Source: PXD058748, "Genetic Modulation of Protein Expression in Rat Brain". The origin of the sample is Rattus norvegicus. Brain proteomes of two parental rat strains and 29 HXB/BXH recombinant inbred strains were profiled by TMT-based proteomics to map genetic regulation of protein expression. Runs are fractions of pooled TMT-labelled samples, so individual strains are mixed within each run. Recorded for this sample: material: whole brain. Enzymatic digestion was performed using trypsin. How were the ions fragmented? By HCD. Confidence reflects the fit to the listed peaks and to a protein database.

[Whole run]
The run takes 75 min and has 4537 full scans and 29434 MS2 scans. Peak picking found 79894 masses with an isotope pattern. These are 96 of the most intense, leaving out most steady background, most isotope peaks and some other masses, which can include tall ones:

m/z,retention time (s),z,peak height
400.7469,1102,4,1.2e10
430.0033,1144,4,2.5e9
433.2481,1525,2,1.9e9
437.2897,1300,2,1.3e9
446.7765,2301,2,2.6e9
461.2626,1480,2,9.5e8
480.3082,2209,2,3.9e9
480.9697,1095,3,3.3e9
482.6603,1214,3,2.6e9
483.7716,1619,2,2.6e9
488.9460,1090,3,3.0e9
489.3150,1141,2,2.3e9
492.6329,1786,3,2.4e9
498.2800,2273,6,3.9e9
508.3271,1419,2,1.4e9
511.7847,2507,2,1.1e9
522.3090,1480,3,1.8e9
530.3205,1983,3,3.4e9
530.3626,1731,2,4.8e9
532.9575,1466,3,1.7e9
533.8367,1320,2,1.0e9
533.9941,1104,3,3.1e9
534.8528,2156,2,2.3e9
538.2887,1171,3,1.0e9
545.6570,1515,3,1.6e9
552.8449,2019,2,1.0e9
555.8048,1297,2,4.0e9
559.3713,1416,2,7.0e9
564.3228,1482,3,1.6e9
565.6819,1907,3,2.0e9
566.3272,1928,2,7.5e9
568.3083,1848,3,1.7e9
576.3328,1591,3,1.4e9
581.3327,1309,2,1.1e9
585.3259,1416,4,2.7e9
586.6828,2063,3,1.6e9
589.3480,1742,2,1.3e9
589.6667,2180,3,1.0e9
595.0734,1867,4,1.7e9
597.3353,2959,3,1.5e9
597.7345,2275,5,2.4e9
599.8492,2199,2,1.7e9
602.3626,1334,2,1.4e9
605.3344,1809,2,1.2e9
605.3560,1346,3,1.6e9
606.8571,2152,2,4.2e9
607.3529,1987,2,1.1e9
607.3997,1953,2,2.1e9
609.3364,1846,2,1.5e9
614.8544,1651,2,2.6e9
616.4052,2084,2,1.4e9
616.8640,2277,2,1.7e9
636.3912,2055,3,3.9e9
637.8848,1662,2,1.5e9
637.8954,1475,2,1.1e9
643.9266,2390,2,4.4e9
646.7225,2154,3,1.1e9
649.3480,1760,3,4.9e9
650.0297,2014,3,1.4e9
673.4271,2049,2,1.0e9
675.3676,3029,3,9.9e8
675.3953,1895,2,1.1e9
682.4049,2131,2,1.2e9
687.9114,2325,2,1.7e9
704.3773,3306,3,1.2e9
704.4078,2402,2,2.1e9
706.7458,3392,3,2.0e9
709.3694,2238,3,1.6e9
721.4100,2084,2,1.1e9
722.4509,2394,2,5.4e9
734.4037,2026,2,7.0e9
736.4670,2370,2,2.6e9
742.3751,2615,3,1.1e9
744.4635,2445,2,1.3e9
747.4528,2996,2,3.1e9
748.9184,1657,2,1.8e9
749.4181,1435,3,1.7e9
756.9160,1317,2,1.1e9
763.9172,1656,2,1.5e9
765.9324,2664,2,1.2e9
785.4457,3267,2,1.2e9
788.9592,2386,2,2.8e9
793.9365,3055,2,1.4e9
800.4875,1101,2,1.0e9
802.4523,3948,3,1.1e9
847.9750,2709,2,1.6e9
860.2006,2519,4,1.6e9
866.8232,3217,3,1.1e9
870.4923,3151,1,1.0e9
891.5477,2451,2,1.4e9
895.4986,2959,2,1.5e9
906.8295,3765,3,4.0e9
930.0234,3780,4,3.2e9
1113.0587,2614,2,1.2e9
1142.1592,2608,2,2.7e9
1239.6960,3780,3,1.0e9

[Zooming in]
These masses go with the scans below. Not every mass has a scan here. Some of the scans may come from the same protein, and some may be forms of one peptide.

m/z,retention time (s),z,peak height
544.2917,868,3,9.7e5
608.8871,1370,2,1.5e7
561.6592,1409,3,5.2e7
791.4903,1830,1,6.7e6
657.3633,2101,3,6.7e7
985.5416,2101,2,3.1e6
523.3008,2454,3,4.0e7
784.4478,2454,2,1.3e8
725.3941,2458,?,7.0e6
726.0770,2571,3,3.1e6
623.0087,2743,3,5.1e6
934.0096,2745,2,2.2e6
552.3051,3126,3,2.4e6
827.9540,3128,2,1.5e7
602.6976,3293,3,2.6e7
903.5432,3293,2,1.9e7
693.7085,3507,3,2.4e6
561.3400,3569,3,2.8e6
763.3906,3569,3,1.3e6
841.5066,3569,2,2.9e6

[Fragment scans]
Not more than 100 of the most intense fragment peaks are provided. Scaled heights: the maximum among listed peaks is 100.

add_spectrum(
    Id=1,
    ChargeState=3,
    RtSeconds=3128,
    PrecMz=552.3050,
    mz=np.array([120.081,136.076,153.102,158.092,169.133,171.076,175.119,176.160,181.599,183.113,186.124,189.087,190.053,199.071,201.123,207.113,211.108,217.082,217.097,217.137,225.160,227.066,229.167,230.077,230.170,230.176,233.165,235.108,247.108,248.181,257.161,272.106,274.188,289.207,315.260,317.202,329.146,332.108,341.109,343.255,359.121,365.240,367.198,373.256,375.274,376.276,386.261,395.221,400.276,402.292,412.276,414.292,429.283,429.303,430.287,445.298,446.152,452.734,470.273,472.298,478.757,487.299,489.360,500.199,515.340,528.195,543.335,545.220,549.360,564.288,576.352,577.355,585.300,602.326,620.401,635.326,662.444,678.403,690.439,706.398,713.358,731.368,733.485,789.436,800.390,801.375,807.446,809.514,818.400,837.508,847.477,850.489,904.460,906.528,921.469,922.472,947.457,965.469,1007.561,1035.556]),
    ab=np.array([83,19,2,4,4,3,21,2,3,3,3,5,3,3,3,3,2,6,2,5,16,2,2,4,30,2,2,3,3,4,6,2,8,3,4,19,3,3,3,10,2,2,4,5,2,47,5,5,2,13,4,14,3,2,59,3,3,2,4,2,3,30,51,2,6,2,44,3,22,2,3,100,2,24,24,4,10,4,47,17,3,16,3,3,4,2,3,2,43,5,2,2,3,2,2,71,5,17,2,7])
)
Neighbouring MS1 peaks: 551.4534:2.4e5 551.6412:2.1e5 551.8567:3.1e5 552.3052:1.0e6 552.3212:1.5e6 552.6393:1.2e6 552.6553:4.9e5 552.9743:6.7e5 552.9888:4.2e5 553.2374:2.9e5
Peaks accounted for:
  175.119 y1
  274.188 y2
  373.256 y3
  487.299 y4
  602.326 y5
  731.368 y6
  818.400 y7
  965.469 y8
  317.202 b1
  430.287 b2
  577.355 b3
  690.439 b4
  837.508 b5
  158.092 y1-NH3
  257.161 y2-NH3
  470.273 y4-NH3
  585.300 y5-NH3
  713.358 y6-H2O
  800.390 y7-H2O
  801.375 y7-NH3
  947.457 y8-H2O
  412.276 b2-H2O
  906.528 b6-H2O
  289.207 a1
  402.292 a2
  549.360 a3
  662.444 a4
  809.514 a5
  189.087 SE-CO internal
  199.071 SE-H2O internal
  207.113 FS-CO internal
  217.082 SE internal
  217.097 FS-H2O internal
  230.077 DN internal
  235.108 FS internal
  329.146 DNV internal
  332.108 SED internal
  341.109 EDN-H2O internal
  359.121 EDN internal
  446.152 SEDN internal
  120.081 imm(F)
  230.170 tag ion
Peptide matches:
1. [+229.1629]-SLFLFSEDNVVR, 99%

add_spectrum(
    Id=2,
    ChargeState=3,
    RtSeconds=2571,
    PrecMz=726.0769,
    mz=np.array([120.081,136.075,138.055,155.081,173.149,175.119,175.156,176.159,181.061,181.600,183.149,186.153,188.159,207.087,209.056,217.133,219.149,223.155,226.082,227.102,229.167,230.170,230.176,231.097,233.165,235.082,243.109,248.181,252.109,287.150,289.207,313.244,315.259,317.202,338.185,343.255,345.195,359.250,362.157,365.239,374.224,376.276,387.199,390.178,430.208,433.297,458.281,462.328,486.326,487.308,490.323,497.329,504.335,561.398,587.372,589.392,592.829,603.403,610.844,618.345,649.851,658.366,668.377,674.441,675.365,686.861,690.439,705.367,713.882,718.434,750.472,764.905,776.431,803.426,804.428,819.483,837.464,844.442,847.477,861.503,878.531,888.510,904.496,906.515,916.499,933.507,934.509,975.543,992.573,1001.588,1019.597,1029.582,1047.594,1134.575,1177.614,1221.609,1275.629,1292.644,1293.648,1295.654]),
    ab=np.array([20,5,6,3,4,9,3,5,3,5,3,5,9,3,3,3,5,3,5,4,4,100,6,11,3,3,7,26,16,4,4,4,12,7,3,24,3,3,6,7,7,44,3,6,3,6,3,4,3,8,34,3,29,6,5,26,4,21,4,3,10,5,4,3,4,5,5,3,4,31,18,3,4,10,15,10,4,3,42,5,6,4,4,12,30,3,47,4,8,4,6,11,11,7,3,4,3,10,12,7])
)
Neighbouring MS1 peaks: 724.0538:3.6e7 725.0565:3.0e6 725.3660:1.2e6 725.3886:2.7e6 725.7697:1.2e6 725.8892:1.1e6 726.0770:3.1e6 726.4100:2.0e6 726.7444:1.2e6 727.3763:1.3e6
Peaks accounted for:
  376.276 y1
  504.335 y2
  603.403 y3
  750.472 y4
  878.531 y5
  992.573 y6
  343.255 b1
  490.323 b2
  589.392 b3
  718.434 b4
  847.477 b5
  934.509 b6
  1047.594 b7
  592.829 b8++
  649.851 b9++
  713.882 b10++
  359.250 y1-NH3
  486.326 y2-H2O
  487.308 y2-NH3
  861.503 y5-NH3
  975.543 y6-NH3
  916.499 b6-H2O
  1029.582 b7-H2O
  705.367 b10-NH3++
  315.259 a1
  462.328 a2
  561.398 a3
  690.439 a4
  819.483 a5
  906.515 a6
  1019.597 a7
  243.109 NQ internal
  252.109 HN internal
  338.185 SIH internal
  390.178 NQF internal
  120.081 imm(F)
  230.170 tag ion
Peptide matches:
1. [+229.1629]-LFVEESIHNQFVQK[+229.1629], 99%

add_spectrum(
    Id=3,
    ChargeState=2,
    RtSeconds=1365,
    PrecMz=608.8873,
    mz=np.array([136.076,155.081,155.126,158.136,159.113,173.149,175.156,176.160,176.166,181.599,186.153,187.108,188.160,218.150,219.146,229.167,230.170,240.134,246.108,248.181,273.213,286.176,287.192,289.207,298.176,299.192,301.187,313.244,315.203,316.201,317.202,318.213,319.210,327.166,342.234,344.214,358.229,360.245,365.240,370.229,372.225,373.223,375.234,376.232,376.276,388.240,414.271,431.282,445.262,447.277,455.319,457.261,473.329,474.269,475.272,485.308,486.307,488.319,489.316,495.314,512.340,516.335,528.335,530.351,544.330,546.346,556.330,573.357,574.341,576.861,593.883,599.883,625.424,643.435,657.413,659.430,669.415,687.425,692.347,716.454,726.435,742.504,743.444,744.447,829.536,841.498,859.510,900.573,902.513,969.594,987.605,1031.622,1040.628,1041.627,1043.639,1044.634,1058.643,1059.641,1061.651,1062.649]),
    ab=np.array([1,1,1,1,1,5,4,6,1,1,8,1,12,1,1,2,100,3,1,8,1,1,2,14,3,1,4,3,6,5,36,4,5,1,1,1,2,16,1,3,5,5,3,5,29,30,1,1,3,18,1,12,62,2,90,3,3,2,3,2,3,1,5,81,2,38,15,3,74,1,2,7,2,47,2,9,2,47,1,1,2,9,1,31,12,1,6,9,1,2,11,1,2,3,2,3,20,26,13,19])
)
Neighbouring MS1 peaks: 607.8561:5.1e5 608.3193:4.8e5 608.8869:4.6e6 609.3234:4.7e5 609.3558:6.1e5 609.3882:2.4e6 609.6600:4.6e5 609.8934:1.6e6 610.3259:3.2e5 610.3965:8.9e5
Peaks accounted for:
  376.276 y1
  473.329 y2
  530.351 y3
  643.435 y4
  742.504 y5
  829.536 y6
  900.573 y7
  317.202 b1
  388.240 b2
  475.272 b3
  574.341 b4
  687.425 b5
  744.447 b6
  841.498 b7
  455.319 y2-H2O
  512.340 y3-H2O
  625.424 y4-H2O
  370.229 b2-H2O
  457.261 b3-H2O
  556.330 b4-H2O
  669.415 b5-H2O
  726.435 b6-H2O
  289.207 a1
  360.245 a2
  447.277 a3
  546.346 a4
  659.430 a5
  716.454 a6
  599.883 parent-H2O++
  155.081 GP internal
  159.113 SV-CO internal
  187.108 SV internal
  230.170 tag ion
Peptide matches:
1. [+229.1629]-SASVLGPK[+229.1629], 99%

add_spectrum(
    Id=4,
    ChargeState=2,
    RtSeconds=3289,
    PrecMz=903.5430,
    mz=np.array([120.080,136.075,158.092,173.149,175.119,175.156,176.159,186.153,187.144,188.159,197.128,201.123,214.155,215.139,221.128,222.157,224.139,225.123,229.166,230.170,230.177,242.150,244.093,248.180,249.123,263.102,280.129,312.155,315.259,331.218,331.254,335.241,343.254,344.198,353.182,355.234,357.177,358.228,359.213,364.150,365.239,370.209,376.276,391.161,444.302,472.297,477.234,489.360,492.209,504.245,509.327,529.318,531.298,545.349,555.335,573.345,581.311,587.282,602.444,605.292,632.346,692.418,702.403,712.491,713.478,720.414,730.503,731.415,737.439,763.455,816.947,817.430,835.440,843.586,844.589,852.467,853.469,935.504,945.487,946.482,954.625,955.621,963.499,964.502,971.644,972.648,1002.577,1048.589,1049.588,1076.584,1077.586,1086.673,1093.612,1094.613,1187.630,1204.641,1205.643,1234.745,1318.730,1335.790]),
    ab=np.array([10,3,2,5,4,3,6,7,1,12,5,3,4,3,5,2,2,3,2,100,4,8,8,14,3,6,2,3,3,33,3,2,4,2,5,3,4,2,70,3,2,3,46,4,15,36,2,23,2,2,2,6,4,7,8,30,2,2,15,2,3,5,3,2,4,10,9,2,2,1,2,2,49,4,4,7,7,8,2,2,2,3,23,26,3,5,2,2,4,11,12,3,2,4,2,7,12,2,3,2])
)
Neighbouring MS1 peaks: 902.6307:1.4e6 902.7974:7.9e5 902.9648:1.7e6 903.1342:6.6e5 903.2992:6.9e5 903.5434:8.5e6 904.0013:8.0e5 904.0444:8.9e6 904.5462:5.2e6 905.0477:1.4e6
Peaks accounted for:
  376.276 y1
  489.360 y2
  602.444 y3
  730.503 y4
  843.586 y5
  971.644 y6
  1086.673 y7
  359.213 b1
  472.297 b2
  573.345 b3
  720.414 b4
  835.440 b5
  963.499 b6
  1076.584 b7
  1204.641 b8
  712.491 y4-H2O
  713.478 y4-NH3
  954.625 y6-NH3
  555.335 b3-H2O
  702.403 b4-H2O
  817.430 b5-H2O
  945.487 b6-H2O
  331.218 a1
  444.302 a2
  545.349 a3
  692.418 a4
  935.504 a6
  1048.589 a7
  187.144 LT-CO internal
  197.128 LT-H2O internal
  214.155 QL-CO internal
  215.139 LT internal
  221.128 TF-CO internal
  242.150 QL internal
  244.093 DQ internal
  249.123 TF internal
  263.102 FD internal
  355.234 LQL internal
  357.177 DQL internal
  364.150 TFD internal
  370.209 QLQ internal
  391.161 FDQ internal
  477.234 LTFD internal
  492.209 TFDQ internal
  504.245 FDQL internal
  120.080 imm(F)
  230.170 tag ion
  964.502 b6 isotope
  1077.586 b7 isotope
Peptide matches:
1. [+229.1629]-ELTFDQLQLLK[+229.1629], 99%

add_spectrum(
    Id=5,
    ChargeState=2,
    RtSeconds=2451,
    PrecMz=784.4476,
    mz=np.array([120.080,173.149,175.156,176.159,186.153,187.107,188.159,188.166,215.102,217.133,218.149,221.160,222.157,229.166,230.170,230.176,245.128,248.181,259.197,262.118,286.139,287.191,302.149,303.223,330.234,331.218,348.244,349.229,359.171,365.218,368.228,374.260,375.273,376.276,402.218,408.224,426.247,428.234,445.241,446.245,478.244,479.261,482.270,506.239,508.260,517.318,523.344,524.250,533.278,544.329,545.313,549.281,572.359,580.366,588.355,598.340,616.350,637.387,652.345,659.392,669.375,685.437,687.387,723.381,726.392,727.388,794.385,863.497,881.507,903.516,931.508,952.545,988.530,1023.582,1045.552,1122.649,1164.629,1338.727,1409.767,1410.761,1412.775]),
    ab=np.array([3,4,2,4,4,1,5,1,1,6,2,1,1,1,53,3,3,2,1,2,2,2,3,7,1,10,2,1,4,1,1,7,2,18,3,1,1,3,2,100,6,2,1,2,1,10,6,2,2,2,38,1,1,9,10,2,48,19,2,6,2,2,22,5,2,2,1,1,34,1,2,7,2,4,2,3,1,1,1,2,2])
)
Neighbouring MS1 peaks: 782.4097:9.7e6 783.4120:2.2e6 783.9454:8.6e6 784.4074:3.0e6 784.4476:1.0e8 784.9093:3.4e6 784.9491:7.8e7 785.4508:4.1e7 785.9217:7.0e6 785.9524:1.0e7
Peaks accounted for:
  376.276 y1
  523.344 y2
  580.366 y3
  637.387 y4
  881.507 y6
  952.545 y7
  1023.582 y8
  1122.649 y9
  331.218 b1
  446.245 b2
  545.313 b3
  616.350 b4
  687.387 b5
  931.508 b7
  988.530 b8
  1045.552 b9
  428.234 b2-H2O
  598.340 b4-H2O
  669.375 b5-H2O
  303.223 a1
  517.318 a3
  588.355 a4
  659.392 a5
  903.516 a7
  187.107 DV-CO internal
  215.102 DV internal
  217.133 PF-CO internal
  245.128 PF internal
  262.118 FGG internal
  286.139 DVA internal
  302.149 PFG internal
  359.171 PFGG internal
  506.239 PFGGF internal
  120.080 imm(F)
  230.170 tag ion
Peptide matches:
1. [+229.1629]-TDVAAPFGGFK[+229.1629], 99%

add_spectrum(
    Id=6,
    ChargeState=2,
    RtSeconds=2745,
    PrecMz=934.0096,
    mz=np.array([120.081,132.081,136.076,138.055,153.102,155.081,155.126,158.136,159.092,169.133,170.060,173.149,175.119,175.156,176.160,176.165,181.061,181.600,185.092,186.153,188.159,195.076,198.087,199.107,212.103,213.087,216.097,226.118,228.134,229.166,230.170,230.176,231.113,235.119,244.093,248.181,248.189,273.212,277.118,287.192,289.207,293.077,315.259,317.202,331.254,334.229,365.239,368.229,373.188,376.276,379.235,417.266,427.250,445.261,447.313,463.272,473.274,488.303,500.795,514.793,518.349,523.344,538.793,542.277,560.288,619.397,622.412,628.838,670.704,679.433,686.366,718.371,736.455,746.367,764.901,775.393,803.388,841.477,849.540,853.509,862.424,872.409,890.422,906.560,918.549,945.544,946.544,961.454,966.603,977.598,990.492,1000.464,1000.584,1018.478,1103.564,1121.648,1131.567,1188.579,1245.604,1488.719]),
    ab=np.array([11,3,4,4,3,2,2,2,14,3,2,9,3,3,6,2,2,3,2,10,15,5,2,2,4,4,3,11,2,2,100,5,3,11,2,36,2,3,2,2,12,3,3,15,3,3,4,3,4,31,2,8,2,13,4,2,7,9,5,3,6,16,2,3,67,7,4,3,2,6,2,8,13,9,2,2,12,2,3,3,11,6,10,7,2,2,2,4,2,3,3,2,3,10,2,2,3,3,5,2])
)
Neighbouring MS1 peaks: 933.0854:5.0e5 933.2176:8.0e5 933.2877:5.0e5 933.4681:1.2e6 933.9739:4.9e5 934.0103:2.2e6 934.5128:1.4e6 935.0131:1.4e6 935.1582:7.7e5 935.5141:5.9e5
Peaks accounted for:
  376.276 y1
  523.344 y2
  622.412 y3
  679.433 y4
  736.455 y5
  849.540 y6
  906.560 y7
  977.598 y8
  1121.648 y10
  317.202 b1
  445.261 b2
  560.288 b3
  746.367 b4
  803.388 b5
  890.422 b6
  961.454 b7
  1018.478 b8
  1131.567 b9
  1188.579 b10
  1245.604 b11
  427.250 b2-H2O
  542.277 b3-H2O
  872.409 b6-H2O
  1000.464 b8-H2O
  289.207 a1
  417.266 a2
  718.371 a4
  775.393 a5
  862.424 a6
  1103.564 a9
  198.087 GSA-H2O internal
  216.097 GSA internal
  228.134 GLG internal
  244.093 QD internal
  120.081 imm(F)
  159.092 imm(W)
  230.170 tag ion
Peptide matches:
1. [+229.1629]-SQDWGSAGLGGVFK[+229.1629], 99%

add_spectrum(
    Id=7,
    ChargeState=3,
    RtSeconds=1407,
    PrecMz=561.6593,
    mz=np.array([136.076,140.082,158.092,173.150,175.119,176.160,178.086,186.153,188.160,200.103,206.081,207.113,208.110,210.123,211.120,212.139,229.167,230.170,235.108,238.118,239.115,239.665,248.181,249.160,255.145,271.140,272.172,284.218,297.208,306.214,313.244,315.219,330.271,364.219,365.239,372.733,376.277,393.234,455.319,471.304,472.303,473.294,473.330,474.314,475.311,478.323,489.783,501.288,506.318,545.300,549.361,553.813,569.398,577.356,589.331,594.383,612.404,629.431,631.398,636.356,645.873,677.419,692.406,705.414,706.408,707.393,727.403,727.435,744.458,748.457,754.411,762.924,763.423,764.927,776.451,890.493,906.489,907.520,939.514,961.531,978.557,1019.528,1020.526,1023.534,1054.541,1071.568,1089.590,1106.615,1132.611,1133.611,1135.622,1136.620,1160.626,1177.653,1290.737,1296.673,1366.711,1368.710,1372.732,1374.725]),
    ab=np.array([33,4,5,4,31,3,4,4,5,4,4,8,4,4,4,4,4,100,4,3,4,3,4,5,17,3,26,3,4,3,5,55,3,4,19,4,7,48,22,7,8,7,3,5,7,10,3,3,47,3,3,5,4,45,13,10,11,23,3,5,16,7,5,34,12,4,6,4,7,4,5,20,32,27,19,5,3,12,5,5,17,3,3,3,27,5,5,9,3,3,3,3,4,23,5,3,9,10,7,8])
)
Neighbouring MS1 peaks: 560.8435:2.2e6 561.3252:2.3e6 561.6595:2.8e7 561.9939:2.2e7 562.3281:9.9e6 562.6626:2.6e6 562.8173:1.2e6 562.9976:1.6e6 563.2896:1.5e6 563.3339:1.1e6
Peaks accounted for:
  175.119 y1
  272.172 y2
  629.431 y3
  315.219 y3++
  744.458 y4
  372.733 y4++
  907.520 y5
  978.557 y6
  489.783 y6++
  1106.615 y7
  553.813 y7++
  1177.653 y8
  589.331 y8++
  1290.737 y9
  645.873 y9++
  393.234 b1
  506.318 b2
  577.356 b3
  705.414 b4
  776.451 b5
  939.514 b6
  1054.541 b7
  706.408 b8++
  158.092 y1-NH3
  255.145 y2-NH3
  612.404 y3-NH3
  727.435 y4-NH3
  364.219 y4-NH3++
  890.493 y5-NH3
  961.531 y6-NH3
  1089.590 y7-NH3
  545.300 y7-NH3++
  1160.626 y8-NH3
  365.239 a1
  478.323 a2
  549.361 a3
  677.419 a4
  748.457 a5
  200.103 AQ internal
  207.113 AY-CO internal
  235.108 AY internal
  271.140 AQA internal
  455.319 K[+229.1629]P internal
  473.294 DK[+229.1629] internal
  636.356 YDK[+229.1629] internal
  707.393 AYDK[+229.1629] internal
  136.076 imm(Y)
  230.170 tag ion
Peptide matches:
1. [+229.1629]-YIAQAYDK[+229.1629]PR, 99%

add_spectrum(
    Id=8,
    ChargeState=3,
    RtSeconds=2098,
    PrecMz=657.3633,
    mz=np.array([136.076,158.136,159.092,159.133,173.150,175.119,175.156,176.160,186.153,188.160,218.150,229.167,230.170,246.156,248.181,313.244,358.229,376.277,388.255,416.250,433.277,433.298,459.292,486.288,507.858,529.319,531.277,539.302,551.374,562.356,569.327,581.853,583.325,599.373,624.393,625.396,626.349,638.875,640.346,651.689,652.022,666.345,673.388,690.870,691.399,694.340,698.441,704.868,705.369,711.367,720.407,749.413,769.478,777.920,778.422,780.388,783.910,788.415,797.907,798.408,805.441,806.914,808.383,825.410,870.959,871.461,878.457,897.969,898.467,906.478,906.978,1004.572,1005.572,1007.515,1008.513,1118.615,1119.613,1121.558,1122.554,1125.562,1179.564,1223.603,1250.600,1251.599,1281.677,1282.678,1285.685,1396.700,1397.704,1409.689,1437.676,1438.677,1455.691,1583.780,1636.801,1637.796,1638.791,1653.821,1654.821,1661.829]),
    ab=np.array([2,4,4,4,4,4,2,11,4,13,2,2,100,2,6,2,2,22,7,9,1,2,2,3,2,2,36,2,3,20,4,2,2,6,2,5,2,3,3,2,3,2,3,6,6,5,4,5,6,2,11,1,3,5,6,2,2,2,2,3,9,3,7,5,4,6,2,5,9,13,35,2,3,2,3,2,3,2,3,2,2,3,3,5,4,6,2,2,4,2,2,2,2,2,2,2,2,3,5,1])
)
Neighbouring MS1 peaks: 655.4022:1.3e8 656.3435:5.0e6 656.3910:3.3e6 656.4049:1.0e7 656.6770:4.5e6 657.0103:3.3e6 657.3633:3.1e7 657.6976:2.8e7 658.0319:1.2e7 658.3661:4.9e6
Peaks accounted for:
  376.277 y1
  562.356 y2
  691.399 y3
  805.441 y4
  581.853 y5++
  638.875 y6++
  720.407 y7++
  777.920 y8++
  416.250 b1
  531.277 b2
  694.340 b3
  808.383 b4
  583.325 b5++
  640.346 b6++
  704.868 b7++
  797.907 b8++
  673.388 y3-H2O
  788.415 y4-NH3
  388.255 a1
  666.345 a3
  780.388 a4
  651.689 parent-NH3+++
  749.413 YNK[+229.1629]N internal
  136.076 imm(Y)
  159.092 imm(W)
  230.170 tag ion
  652.022 parent-NH3+++ isotope
  705.369 b7++ isotope
  778.422 y8++ isotope
  798.408 b8++ isotope
Peptide matches:
1. [+229.1629]-WDYNK[+229.1629]NEWK[+229.1629], 99%

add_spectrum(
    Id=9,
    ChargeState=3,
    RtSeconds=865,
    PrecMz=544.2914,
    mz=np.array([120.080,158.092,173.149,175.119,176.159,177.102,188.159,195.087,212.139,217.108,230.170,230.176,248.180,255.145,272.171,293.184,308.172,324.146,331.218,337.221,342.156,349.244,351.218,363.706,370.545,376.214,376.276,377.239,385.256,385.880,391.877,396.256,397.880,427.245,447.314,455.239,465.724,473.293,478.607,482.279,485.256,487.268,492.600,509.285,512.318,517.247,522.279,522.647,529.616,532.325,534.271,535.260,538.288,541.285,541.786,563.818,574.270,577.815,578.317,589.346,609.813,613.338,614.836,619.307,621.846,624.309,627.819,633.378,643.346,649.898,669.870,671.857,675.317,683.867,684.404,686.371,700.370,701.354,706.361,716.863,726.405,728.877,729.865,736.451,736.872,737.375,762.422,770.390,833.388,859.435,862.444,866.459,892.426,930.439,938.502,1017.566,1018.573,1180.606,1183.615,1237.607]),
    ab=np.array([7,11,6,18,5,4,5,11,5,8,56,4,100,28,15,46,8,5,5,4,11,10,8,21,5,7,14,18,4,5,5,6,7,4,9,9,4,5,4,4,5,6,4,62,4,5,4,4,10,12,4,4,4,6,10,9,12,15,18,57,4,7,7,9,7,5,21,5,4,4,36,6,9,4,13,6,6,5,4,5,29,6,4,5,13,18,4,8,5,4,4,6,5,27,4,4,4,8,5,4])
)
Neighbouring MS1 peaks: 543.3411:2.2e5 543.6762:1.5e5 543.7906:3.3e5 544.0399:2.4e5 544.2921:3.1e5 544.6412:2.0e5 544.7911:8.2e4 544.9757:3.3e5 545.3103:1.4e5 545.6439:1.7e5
Peaks accounted for:
  175.119 y1
  517.247 y7
  574.270 y8
  675.317 y9
  833.388 y11
  930.439 y12
  465.724 y12++
  627.819 y15++
  377.239 b1
  351.218 b4++
  614.836 b11++
  643.346 b12++
  671.857 b13++
  700.370 b14++
  728.877 b15++
  158.092 y1-NH3
  535.260 y13-NH3++
  1237.607 y15-NH3
  619.307 y15-NH3++
  684.404 b4-NH3
  577.815 b10-NH3++
  349.244 a1
  538.288 parent-H2O+++
  120.080 imm(F)
  230.170 tag ion
  578.317 b10-NH3++ isotope
Peptide matches:
1. [+229.1629]-FPARPGTTGGGGGGGR, 99%

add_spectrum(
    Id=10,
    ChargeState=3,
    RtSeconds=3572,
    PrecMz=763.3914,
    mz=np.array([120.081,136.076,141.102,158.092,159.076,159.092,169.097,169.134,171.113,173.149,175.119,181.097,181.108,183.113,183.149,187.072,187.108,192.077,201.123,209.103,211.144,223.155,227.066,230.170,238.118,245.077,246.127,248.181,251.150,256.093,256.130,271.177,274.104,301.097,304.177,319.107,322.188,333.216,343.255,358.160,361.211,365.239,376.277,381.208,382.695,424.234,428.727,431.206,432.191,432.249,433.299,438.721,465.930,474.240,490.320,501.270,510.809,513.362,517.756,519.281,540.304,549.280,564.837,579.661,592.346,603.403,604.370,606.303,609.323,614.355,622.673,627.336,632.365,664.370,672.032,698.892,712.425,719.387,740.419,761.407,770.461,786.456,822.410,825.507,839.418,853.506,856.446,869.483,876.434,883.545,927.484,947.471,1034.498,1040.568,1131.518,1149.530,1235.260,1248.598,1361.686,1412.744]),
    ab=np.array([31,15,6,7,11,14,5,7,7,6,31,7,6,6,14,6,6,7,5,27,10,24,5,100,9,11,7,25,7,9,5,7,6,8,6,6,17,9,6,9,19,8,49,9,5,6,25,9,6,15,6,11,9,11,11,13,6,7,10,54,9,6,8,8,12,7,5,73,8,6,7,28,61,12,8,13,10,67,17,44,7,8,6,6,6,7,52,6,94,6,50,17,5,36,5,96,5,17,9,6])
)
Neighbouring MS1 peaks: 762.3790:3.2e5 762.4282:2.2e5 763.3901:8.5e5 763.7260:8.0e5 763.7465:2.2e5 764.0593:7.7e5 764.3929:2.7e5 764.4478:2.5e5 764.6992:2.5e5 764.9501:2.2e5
Peaks accounted for:
  175.119 y1
  549.280 y4
  606.303 y5
  719.387 y6
  856.446 y7
  428.727 y7++
  927.484 y8
  1040.568 y9
  1412.744 y13
  361.211 b1
  432.249 b2
  519.281 b3
  632.365 b4
  761.407 b5
  876.434 b6
  947.471 b7
  1034.498 b8
  1149.530 b9
  1248.598 b10
  1361.686 b11
  158.092 y1-NH3
  271.177 y2-NH3
  431.206 y3-NH3
  839.418 y7-NH3
  501.270 b3-H2O
  614.355 b4-H2O
  1131.518 b9-H2O
  333.216 a1
  604.370 a4
  159.076 AS internal
  171.113 IG internal
  181.108 AH-CO internal
  183.113 SL-H2O internal
  187.072 DA internal
  201.123 SL internal
  209.103 AH internal
  223.155 HI-CO internal
  227.066 ED-H2O internal
  245.077 ED internal
  251.150 HI internal
  256.093 DAS-H2O internal
  274.104 DAS internal
  301.097 GTC[+57.0215]-H2O internal
  319.107 GTC[+57.0215] internal
  322.188 LAH internal
  358.160 LED internal
  432.191 IGTC[+57.0215] internal
  230.170 tag ion
Peptide matches:
1. [+229.1629]-MASLEDASDVLAHIGTC[+57.0215]LR, 99%

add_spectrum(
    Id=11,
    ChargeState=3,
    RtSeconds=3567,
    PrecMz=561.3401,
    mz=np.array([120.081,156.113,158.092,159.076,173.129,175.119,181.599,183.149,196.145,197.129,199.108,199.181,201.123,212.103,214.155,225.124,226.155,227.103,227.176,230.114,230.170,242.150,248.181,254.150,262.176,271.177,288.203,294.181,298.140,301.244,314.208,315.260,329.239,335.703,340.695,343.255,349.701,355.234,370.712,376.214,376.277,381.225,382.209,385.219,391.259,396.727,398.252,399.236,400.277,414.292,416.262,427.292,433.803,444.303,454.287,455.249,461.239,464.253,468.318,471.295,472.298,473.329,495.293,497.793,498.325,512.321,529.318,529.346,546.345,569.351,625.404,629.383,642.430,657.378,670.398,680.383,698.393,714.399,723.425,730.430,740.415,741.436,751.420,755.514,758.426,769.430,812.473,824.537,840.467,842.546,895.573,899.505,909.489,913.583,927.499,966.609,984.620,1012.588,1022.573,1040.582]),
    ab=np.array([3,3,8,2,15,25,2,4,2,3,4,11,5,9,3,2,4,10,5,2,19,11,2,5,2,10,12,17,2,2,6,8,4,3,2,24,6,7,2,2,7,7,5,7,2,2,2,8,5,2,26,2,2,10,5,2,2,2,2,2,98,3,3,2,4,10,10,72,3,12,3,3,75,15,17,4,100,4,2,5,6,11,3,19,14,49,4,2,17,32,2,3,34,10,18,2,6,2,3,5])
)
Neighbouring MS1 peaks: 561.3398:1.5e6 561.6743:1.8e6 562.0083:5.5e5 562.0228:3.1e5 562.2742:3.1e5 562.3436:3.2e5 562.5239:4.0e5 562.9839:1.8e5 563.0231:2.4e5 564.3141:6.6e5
Peaks accounted for:
  175.119 y1
  288.203 y2
  416.262 y3
  529.346 y4
  642.430 y5
  755.514 y6
  842.546 y7
  913.583 y8
  984.620 y9
  343.255 b1
  472.298 b2
  569.351 b3
  698.393 b4
  769.430 b5
  840.467 b6
  927.499 b7
  1040.582 b8
  158.092 y1-NH3
  271.177 y2-NH3
  398.252 y3-H2O
  399.236 y3-NH3
  512.321 y4-NH3
  625.404 y5-NH3
  824.537 y7-H2O
  895.573 y8-H2O
  966.609 y9-H2O
  454.287 b2-H2O
  680.383 b4-H2O
  751.420 b5-H2O
  909.489 b7-H2O
  1022.573 b8-H2O
  315.260 a1
  444.303 a2
  670.398 a4
  741.436 a5
  812.473 a6
  899.505 a7
  1012.588 a8
  159.076 AS internal
  173.129 SL-CO internal
  199.108 EP-CO internal
  199.181 LL-CO internal
  201.123 SL internal
  212.103 AAS-H2O internal
  214.155 LQ-CO internal
  227.103 EP internal
  227.176 LL internal
  230.114 AAS internal
  242.150 LQ internal
  298.140 PEA internal
  314.208 SLL internal
  355.234 LLQ internal
  427.292 SLLL internal
  468.318 LLLQ internal
  230.170 tag ion
Peptide matches:
1. [+229.1629]-LEPEAASLLLQLR, 99%

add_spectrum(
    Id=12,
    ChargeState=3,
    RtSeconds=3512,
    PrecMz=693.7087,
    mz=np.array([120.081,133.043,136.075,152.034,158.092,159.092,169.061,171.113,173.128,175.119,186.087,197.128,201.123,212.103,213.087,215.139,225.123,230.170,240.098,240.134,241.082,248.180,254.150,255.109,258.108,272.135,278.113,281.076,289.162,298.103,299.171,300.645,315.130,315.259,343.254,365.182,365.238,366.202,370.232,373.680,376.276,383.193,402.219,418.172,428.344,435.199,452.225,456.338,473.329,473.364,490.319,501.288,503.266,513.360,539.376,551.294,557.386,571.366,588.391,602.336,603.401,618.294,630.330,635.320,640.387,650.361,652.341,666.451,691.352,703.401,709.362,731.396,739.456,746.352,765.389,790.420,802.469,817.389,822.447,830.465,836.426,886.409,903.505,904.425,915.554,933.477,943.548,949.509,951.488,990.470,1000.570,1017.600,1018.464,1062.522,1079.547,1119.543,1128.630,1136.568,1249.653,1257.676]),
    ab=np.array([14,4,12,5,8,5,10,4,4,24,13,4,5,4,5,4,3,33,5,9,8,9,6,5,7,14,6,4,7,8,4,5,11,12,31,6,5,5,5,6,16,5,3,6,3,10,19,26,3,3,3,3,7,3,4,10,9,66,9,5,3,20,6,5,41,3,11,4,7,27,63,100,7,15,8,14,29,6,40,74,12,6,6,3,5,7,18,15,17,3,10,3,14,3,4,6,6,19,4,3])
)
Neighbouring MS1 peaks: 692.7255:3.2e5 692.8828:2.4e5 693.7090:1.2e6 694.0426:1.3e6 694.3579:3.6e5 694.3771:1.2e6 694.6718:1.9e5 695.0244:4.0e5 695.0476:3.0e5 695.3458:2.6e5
Peaks accounted for:
  175.119 y1
  289.162 y2
  452.225 y3
  551.294 y4
  652.341 y5
  709.362 y6
  822.447 y7
  951.488 y8
  1079.547 y9
  1136.568 y10
  1249.653 y11
  343.254 b1
  456.338 b2
  571.366 b3
  731.396 b4
  830.465 b5
  943.548 b6
  1000.570 b7
  1128.630 b8
  1257.676 b9
  158.092 y1-NH3
  272.135 y2-NH3
  435.199 y3-NH3
  635.320 y5-NH3
  691.352 y6-H2O
  933.477 y8-H2O
  1062.522 y9-NH3
  1119.543 y10-NH3
  315.259 a1
  428.344 a2
  703.401 a4
  802.469 a5
  915.554 a6
  171.113 LG internal
  173.128 TV-CO internal
  186.087 GQ internal
  201.123 TV internal
  240.098 QE-H2O internal
  258.108 QE internal
  278.113 YN internal
  299.171 LGQ internal
  315.130 GQE internal
  133.043 imm(C(cam))
  136.075 imm(Y)
  230.170 tag ion
Peptide matches:
1. [+229.1629]-LLDC[+57.0215]VLGQEIGTVYNR, 99%

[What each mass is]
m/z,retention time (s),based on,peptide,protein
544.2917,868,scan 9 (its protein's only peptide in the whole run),[+229.1629]-FPARPGTTGGGGGGGR,Kmt2a (rests on one peptide)
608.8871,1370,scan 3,[+229.1629]-SASVLGPK[+229.1629],Cacna1a
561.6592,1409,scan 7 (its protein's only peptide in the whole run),[+229.1629]-YIAQAYDK[+229.1629]PR,Trap1 (rests on one peptide)
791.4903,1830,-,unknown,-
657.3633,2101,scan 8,[+229.1629]-WDYNK[+229.1629]NEWK[+229.1629],Cox4i1
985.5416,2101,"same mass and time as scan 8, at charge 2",[+229.1629]-WDYNK[+229.1629]NEWK[+229.1629],Cox4i1
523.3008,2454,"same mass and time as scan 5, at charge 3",[+229.1629]-TDVAAPFGGFK[+229.1629],Aldh1l1
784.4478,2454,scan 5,[+229.1629]-TDVAAPFGGFK[+229.1629],Aldh1l1
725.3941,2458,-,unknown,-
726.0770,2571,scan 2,[+229.1629]-LFVEESIHNQFVQK[+229.1629],Aldh1l1
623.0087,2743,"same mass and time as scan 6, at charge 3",[+229.1629]-SQDWGSAGLGGVFK[+229.1629],Ythdc2
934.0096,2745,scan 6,[+229.1629]-SQDWGSAGLGGVFK[+229.1629],Ythdc2
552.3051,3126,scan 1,[+229.1629]-SLFLFSEDNVVR,Cacna1a
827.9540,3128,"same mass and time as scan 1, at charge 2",[+229.1629]-SLFLFSEDNVVR,Cacna1a
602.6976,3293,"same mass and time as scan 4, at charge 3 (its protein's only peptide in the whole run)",[+229.1629]-ELTFDQLQLLK[+229.1629],Gpcpd1 (rests on one peptide)
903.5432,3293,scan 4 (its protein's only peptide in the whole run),[+229.1629]-ELTFDQLQLLK[+229.1629],Gpcpd1 (rests on one peptide)
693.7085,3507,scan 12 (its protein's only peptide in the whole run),[+229.1629]-LLDC[+57.0215]VLGQEIGTVYNR,Cnnm2 (rests on one peptide)
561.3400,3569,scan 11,[+229.1629]-LEPEAASLLLQLR,Ythdc2
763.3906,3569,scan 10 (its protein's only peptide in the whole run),[+229.1629]-MASLEDASDVLAHIGTC[+57.0215]LR,Carmil1 (rests on one peptide)
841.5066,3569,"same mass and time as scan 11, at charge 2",[+229.1629]-LEPEAASLLLQLR,Ythdc2

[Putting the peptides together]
- Scans 1 and 3: 2 peptides of Voltage-dependent P/Q-type calcium channel subunit alpha (Cacna1a, A0A0G2JXK1). These scans cover residues 168-179 and 2166-2173 of its 2458 residues.
- Scans 2 and 5: 2 peptides of Cytosolic 10-formyltetrahydrofolate dehydrogenase (Aldh1l1, P28037). These scans cover residues 713-726 and 866-876 of its 902 residues.
- Scans 6 and 11: 2 peptides of 3'-5' RNA helicase YTHDC2 (Ythdc2, A0A8I5ZKH1). These scans cover residues 1119-1131 and 1361-1374 of its 1434 residues.